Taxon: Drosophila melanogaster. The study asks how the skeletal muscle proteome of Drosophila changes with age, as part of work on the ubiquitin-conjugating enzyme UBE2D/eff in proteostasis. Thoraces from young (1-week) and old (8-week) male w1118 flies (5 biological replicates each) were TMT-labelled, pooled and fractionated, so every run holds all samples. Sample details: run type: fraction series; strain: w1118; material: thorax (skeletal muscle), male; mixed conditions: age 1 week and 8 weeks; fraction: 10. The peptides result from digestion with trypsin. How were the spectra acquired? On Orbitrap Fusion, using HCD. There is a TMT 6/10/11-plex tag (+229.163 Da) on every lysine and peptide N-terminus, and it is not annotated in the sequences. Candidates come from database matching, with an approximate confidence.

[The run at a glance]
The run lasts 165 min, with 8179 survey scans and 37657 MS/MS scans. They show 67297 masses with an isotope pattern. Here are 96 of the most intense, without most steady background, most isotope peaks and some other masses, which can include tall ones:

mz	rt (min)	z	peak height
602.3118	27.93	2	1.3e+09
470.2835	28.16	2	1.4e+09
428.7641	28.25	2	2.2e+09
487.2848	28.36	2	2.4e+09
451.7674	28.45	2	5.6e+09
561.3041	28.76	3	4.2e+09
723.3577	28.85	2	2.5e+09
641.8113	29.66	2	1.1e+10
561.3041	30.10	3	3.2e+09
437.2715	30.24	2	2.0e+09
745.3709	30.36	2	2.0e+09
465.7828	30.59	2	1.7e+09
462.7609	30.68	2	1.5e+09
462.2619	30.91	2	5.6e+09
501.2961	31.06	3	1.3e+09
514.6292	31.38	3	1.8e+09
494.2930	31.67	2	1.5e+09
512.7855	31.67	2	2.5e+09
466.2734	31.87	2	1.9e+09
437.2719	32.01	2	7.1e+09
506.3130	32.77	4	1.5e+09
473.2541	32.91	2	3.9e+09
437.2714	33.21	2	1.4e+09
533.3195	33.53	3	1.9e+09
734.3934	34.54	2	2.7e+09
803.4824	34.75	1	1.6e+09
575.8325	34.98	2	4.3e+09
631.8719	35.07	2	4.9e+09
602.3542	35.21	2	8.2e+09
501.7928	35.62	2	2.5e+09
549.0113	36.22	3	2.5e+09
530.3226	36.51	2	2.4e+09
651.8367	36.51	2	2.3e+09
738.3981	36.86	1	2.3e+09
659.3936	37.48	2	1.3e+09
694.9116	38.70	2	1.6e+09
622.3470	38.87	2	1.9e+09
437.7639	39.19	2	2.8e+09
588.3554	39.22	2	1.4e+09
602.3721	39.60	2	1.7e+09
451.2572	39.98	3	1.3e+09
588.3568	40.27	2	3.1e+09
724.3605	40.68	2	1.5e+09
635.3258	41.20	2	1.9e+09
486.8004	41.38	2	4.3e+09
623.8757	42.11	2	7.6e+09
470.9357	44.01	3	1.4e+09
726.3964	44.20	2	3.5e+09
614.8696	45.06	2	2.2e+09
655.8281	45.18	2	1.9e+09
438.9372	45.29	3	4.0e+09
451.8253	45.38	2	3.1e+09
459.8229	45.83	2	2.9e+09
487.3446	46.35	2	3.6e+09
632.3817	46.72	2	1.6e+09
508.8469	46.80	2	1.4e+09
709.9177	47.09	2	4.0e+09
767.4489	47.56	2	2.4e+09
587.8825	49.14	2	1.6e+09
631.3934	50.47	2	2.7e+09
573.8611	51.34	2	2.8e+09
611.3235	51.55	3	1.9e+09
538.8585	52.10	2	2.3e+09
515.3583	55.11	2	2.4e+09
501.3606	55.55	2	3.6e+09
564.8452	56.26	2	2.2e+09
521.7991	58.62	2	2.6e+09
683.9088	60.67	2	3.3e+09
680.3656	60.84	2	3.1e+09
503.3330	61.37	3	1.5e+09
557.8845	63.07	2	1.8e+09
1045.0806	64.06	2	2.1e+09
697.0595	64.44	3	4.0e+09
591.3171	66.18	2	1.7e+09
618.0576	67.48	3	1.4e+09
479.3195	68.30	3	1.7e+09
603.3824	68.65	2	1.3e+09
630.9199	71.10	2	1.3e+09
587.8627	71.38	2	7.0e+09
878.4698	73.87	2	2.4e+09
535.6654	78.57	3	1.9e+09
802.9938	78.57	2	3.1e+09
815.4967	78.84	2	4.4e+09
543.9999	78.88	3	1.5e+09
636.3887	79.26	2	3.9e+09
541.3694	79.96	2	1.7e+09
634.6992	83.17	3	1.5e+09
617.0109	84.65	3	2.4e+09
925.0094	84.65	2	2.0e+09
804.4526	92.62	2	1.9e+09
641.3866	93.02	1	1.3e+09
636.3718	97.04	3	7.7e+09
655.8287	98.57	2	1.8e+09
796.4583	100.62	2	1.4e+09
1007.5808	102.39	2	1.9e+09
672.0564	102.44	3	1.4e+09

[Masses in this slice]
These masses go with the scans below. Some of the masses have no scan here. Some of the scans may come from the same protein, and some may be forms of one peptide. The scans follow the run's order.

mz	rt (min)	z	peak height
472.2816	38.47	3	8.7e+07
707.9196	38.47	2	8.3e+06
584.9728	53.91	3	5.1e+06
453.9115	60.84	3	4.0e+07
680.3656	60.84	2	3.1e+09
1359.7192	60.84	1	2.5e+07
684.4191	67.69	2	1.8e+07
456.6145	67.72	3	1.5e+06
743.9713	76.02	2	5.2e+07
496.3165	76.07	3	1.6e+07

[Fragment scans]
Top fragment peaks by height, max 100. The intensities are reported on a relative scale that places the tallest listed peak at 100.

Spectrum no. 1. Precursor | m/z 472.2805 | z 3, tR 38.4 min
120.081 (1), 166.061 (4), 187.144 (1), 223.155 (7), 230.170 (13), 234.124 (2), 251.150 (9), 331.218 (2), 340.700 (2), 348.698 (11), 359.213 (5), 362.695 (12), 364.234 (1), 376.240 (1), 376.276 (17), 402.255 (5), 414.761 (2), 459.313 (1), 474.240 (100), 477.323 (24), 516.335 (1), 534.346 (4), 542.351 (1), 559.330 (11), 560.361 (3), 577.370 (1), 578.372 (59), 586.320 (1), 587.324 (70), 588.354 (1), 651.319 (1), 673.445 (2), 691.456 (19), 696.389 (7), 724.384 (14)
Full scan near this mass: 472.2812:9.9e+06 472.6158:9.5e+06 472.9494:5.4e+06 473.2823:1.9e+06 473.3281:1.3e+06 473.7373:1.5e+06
Assignment: EDIHITTK [99%]
Fragment ions: 223.155 -> IH-CO internal, 230.170 -> cleaved tag, 251.150 -> IH internal, 331.218 -> a1, 359.213 -> b1, 362.695 -> b4^2+, 364.234 -> IHI internal, 376.276 -> y1, 414.761 -> y5^2+, 459.313 -> y2-H2O, 474.240 -> b2, 477.323 -> y2, 559.330 -> a3, 560.361 -> y3-H2O, 578.372 -> y3, 587.324 -> b3, 673.445 -> y4-H2O, 691.456 -> y4, 696.389 -> a4, 724.384 -> b4

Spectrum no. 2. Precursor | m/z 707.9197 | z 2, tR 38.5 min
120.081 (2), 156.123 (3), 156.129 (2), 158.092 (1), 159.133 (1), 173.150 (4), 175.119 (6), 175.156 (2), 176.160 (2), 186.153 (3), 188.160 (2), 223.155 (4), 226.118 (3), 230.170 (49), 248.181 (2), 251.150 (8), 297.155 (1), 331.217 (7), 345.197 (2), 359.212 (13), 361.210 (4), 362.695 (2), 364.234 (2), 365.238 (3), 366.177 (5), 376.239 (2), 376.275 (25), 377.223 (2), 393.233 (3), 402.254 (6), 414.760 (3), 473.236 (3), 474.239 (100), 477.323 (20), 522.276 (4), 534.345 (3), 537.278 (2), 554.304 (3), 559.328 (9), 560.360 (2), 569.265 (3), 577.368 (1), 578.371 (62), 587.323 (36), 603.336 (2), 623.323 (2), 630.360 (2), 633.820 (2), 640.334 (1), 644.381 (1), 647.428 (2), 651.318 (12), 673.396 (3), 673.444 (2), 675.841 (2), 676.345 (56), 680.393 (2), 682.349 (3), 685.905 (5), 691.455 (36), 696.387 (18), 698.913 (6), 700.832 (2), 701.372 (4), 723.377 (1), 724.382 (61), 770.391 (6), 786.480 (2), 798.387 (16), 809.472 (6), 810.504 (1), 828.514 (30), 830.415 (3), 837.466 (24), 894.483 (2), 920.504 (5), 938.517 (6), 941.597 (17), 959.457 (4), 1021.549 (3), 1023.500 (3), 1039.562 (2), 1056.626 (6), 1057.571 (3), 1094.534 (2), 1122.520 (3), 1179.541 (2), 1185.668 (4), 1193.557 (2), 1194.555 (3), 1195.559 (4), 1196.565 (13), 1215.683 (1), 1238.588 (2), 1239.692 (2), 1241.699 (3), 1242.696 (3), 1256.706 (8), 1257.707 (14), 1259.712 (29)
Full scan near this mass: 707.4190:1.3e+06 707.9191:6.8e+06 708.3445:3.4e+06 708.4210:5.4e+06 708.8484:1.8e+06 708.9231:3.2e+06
The same neutral mass as scan 1, at another charge and at about the same time. Recurring here: that scan's b3, b4, b4^2+, y1, y2, y3, y4 and y5^2+.
Assignment: EDIHITTK [99%]
Fragment ions: 223.155 -> IH-CO internal, 230.170 -> cleaved tag, 251.150 -> IH internal, 331.217 -> a1, 359.212 -> b1, 362.695 -> b4^2+, 364.234 -> IHI internal, 366.177 -> DIH internal, 376.275 -> y1, 414.760 -> y5^2+, 474.239 -> b2, 477.323 -> y2, 559.328 -> a3, 560.360 -> y3-H2O, 578.371 -> y3, 587.323 -> b3, 673.444 -> y4-H2O, 691.455 -> y4, 696.387 -> a4, 698.913 -> precursor-H2O^2+, 724.382 -> b4, 809.472 -> a5, 810.504 -> y5-H2O, 828.514 -> y5, 837.466 -> b5, 920.504 -> b6-H2O, 938.517 -> b6, 941.597 -> y6, 1021.549 -> b7-H2O, 1039.562 -> b7, 1056.626 -> y7
Probably mixed in: YEEFPQAM(+15.99)R (2+), giving 175.119 -> y1, 522.276 -> b2, 651.318 -> b3, 798.387 -> b4, 1023.500 -> b6, 1094.534 -> b7

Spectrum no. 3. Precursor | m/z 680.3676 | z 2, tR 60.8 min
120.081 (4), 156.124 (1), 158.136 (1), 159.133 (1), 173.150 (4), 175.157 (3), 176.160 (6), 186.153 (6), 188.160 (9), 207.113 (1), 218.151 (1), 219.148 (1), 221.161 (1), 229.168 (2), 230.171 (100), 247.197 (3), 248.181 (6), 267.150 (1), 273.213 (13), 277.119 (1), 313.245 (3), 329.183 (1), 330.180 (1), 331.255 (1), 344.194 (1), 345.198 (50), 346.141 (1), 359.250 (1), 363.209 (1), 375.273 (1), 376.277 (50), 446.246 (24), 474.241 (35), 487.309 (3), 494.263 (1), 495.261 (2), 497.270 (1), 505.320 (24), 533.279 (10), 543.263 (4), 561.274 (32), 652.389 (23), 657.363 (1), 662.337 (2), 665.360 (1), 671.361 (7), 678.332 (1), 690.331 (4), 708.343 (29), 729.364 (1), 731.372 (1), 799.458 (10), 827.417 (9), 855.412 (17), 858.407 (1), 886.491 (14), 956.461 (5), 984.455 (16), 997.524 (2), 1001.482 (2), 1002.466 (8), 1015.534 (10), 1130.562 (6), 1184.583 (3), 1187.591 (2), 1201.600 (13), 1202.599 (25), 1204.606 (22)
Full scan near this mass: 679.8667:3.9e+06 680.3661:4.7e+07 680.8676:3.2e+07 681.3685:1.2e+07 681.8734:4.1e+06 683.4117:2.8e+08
Assignment: DESFFEK [90%]
Fragment ions: 120.081 -> F immonium, 230.171 -> cleaved tag, 277.119 -> FE internal, 345.198 -> b1, 359.250 -> y1-NH3, 376.277 -> y1, 446.246 -> a2, 474.241 -> b2, 487.309 -> y2-H2O, 505.320 -> y2, 533.279 -> a3, 543.263 -> b3-H2O, 561.274 -> b3, 652.389 -> y3, 671.361 -> precursor-H2O^2+, 690.331 -> b4-H2O, 708.343 -> b4, 799.458 -> y4, 827.417 -> a5, 855.412 -> b5, 886.491 -> y5, 956.461 -> a6, 984.455 -> b6, 997.524 -> y6-H2O, 1015.534 -> y6

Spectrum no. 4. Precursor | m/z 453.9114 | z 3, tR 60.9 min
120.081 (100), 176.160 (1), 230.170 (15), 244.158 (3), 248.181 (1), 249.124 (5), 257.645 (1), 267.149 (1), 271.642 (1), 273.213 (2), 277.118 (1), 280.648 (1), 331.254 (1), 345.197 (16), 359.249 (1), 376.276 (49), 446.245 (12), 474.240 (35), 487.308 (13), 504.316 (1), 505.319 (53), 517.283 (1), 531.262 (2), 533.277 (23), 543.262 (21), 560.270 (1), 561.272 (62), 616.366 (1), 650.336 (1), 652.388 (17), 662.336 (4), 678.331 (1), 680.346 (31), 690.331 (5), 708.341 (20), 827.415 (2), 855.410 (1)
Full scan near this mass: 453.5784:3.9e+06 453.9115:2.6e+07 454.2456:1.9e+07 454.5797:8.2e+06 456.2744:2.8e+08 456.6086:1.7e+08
The same neutral mass as scan 3, in a different charge state and at about the same time. Recurring here: scan 3's b1, b2, b3, b4, b5, y1, y2 and y3.
Assignment: DESFFEK [99%]
Fragment ions: 120.081 -> F immonium, 230.170 -> cleaved tag, 244.158 -> y2-H2O^2+, 249.124 -> FE-CO internal, 277.118 -> FE internal, 345.197 -> b1, 359.249 -> y1-NH3, 376.276 -> y1, 446.245 -> a2, 474.240 -> b2, 487.308 -> y2-H2O, 505.319 -> y2, 533.277 -> a3, 543.262 -> b3-H2O, 561.272 -> b3, 652.388 -> y3, 680.346 -> a4, 690.331 -> b4-H2O, 708.341 -> b4, 827.415 -> a5, 855.410 -> b5

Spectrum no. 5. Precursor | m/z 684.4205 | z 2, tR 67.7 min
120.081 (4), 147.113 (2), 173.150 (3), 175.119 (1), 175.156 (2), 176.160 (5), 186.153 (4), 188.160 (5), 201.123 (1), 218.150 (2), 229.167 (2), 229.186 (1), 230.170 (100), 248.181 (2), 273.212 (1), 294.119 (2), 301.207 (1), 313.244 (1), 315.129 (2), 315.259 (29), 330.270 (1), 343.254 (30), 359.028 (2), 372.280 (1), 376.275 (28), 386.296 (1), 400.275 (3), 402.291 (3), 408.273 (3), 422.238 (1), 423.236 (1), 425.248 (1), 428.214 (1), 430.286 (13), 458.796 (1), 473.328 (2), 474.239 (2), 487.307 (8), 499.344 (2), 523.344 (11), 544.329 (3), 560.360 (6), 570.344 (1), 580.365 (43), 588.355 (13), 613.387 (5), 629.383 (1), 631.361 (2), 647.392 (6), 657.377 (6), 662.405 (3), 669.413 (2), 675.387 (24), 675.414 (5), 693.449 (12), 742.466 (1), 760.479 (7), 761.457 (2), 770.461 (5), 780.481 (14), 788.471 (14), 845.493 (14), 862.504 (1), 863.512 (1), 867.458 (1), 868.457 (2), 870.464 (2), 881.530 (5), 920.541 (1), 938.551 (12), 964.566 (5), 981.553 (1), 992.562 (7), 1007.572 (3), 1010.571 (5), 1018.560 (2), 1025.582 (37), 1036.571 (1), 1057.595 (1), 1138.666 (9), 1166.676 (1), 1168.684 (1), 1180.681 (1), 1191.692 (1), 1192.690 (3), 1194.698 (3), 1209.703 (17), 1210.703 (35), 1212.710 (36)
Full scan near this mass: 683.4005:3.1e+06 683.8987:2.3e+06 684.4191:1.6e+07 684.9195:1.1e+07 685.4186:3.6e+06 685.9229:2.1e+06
Assignment: ISGTSIGFK [99%]
Fragment ions: 120.081 -> F immonium, 201.123 -> SI internal, 230.170 -> cleaved tag, 315.259 -> a1, 343.254 -> b1, 376.275 -> y1, 402.291 -> a2, 430.286 -> b2, 487.307 -> b3, 523.344 -> y2, 560.360 -> a4, 570.344 -> b4-H2O, 580.365 -> y3, 588.355 -> b4, 647.392 -> a5, 657.377 -> b5-H2O, 675.387 -> b5, 675.414 -> precursor-H2O^2+, 693.449 -> y4, 760.479 -> a6, 770.461 -> b6-H2O, 780.481 -> y5, 788.471 -> b6, 845.493 -> b7, 863.512 -> y6-H2O, 881.530 -> y6, 920.541 -> y7-H2O, 938.551 -> y7, 964.566 -> a8, 992.562 -> b8, 1007.572 -> y8-H2O, 1025.582 -> y8

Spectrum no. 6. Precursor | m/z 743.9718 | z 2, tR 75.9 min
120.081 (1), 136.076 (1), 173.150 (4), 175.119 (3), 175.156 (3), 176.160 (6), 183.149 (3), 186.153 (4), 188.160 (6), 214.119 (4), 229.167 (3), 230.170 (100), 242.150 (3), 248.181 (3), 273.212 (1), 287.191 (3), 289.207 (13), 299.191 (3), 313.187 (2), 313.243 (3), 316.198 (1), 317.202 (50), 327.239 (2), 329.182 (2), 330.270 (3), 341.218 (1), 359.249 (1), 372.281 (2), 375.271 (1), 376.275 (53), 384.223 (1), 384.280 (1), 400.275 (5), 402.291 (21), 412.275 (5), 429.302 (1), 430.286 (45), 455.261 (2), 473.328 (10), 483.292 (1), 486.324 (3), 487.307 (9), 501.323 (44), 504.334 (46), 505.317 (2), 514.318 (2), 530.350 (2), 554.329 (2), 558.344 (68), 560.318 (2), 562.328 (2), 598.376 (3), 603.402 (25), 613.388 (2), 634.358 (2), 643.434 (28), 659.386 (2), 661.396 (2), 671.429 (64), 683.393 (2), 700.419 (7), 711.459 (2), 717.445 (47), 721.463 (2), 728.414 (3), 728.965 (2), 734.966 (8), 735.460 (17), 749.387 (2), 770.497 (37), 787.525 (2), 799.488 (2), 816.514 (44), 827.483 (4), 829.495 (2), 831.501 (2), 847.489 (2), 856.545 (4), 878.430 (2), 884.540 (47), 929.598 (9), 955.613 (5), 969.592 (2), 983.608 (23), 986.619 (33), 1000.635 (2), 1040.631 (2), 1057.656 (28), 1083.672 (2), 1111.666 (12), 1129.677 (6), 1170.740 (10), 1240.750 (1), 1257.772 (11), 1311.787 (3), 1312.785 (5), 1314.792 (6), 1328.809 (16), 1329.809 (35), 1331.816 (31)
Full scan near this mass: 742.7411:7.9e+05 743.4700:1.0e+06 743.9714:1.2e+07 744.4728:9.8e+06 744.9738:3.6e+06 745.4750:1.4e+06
Assignment: SLAGIVNVQK [99%]
Fragment ions: 214.119 -> VN internal, 230.170 -> cleaved tag, 242.150 -> LAG internal, 289.207 -> a1, 313.187 -> VNV internal, 317.202 -> b1, 341.218 -> AGIV internal, 359.249 -> y1-NH3, 376.275 -> y1, 384.223 -> GIVN internal, 402.291 -> a2, 412.275 -> b2-H2O, 430.286 -> b2, 473.328 -> a3, 486.324 -> y2-H2O, 487.307 -> y2-NH3, 501.323 -> b3, 504.334 -> y2, 530.350 -> a4, 558.344 -> b4, 603.402 -> y3, 643.434 -> a5, 671.429 -> b5, 700.419 -> y4-NH3, 717.445 -> y4, 734.966 -> precursor-H2O^2+, 735.460 -> precursor-NH3^2+, 770.497 -> b6, 799.488 -> y5-NH3, 816.514 -> y5, 856.545 -> a7, 884.540 -> b7, 929.598 -> y6, 955.613 -> a8, 969.592 -> y7-NH3, 983.608 -> b8, 986.619 -> y7, 1040.631 -> y8-NH3, 1057.656 -> y8, 1083.672 -> a9, 1111.666 -> b9, 1170.740 -> y9

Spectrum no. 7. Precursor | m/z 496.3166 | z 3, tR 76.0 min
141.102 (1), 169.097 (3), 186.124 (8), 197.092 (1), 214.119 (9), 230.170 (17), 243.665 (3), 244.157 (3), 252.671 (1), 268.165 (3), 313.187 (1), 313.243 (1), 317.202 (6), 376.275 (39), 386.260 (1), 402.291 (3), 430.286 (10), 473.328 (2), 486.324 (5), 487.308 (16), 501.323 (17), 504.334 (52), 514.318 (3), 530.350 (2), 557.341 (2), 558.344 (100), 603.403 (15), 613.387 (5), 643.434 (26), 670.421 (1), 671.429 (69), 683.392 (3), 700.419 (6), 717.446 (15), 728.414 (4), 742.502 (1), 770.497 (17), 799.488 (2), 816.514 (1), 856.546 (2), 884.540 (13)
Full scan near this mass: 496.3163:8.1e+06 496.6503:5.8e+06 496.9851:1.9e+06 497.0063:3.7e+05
Same neutral mass as scan 6, at another charge and at about the same time. Shared peaks include that scan's b5, b6, b7, y1, y2, y3, y4 and y5.
Assignment: SLAGIVNVQK [99%]
Fragment ions: 186.124 -> VN-CO internal, 214.119 -> VN internal, 230.170 -> cleaved tag, 244.157 -> y2-NH3^2+, 252.671 -> y2^2+, 313.187 -> VNV internal, 317.202 -> b1, 376.275 -> y1, 402.291 -> a2, 430.286 -> b2, 473.328 -> a3, 486.324 -> y2-H2O, 487.308 -> y2-NH3, 501.323 -> b3, 504.334 -> y2, 530.350 -> a4, 558.344 -> b4, 603.403 -> y3, 643.434 -> a5, 671.429 -> b5, 700.419 -> y4-NH3, 717.446 -> y4, 742.502 -> a6, 770.497 -> b6, 799.488 -> y5-NH3, 816.514 -> y5, 856.546 -> a7, 884.540 -> b7

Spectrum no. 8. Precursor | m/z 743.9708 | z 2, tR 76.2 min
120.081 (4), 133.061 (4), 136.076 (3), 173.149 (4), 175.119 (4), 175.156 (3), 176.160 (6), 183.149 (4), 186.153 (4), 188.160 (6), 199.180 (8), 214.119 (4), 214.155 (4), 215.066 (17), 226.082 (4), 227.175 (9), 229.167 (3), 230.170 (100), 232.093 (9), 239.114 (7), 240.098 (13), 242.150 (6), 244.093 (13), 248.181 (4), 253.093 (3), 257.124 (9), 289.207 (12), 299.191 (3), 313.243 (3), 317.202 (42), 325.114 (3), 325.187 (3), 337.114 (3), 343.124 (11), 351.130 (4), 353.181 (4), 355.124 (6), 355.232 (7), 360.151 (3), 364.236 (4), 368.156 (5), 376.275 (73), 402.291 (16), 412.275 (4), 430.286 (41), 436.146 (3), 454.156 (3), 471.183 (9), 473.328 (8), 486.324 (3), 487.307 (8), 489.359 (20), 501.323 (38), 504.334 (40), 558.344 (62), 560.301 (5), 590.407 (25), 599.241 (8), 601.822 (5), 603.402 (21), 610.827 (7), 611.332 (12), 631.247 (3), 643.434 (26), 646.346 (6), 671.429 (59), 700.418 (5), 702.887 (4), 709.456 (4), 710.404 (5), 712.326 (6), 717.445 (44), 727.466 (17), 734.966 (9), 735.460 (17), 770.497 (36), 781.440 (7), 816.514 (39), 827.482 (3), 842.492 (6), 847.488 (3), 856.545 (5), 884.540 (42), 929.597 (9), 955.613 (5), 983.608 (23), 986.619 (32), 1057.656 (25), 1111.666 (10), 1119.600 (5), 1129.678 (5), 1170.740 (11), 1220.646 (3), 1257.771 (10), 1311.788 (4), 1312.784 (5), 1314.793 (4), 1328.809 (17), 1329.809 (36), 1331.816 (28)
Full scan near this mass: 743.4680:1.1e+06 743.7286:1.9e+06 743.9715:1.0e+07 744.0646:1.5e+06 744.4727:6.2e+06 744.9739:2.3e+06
Same neutral mass as scan 7, at another charge and at about the same time. Recurring here: scan 7's b5, b6, b7, y1, y2, y3, y4 and y5.
Assignment: SLAGIVNVQK [99%]
Fragment ions: 214.119 -> VN internal, 230.170 -> cleaved tag, 242.150 -> LAG internal, 289.207 -> a1, 317.202 -> b1, 355.232 -> LAGI internal, 376.275 -> y1, 402.291 -> a2, 412.275 -> b2-H2O, 430.286 -> b2, 473.328 -> a3, 486.324 -> y2-H2O, 487.307 -> y2-NH3, 501.323 -> b3, 504.334 -> y2, 558.344 -> b4, 603.402 -> y3, 643.434 -> a5, 671.429 -> b5, 700.418 -> y4-NH3, 717.445 -> y4, 734.966 -> precursor-H2O^2+, 735.460 -> precursor-NH3^2+, 770.497 -> b6, 816.514 -> y5, 856.545 -> a7, 884.540 -> b7, 929.597 -> y6, 955.613 -> a8, 983.608 -> b8, 986.619 -> y7, 1057.656 -> y8, 1111.666 -> b9, 1170.740 -> y9

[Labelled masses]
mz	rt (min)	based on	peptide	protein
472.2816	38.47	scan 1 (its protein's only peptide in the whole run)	EDIHITTK	Ar3 (rests on one peptide)
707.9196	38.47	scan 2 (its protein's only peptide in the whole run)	EDIHITTK	Ar3 (rests on one peptide)
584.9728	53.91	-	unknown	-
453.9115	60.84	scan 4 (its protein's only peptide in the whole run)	DESFFEK	SdhC (rests on one peptide)
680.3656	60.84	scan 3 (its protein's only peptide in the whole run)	DESFFEK	SdhC (rests on one peptide)
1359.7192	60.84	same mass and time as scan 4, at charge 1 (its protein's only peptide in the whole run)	DESFFEK	SdhC (rests on one peptide)
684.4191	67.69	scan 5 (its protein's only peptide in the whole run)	ISGTSIGFK	par-1 (rests on one peptide)
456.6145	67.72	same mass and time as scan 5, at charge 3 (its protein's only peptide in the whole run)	ISGTSIGFK	par-1 (rests on one peptide)
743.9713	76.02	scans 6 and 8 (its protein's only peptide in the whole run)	SLAGIVNVQK	nwk (rests on one peptide)
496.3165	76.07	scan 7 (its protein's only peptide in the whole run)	SLAGIVNVQK	nwk (rests on one peptide)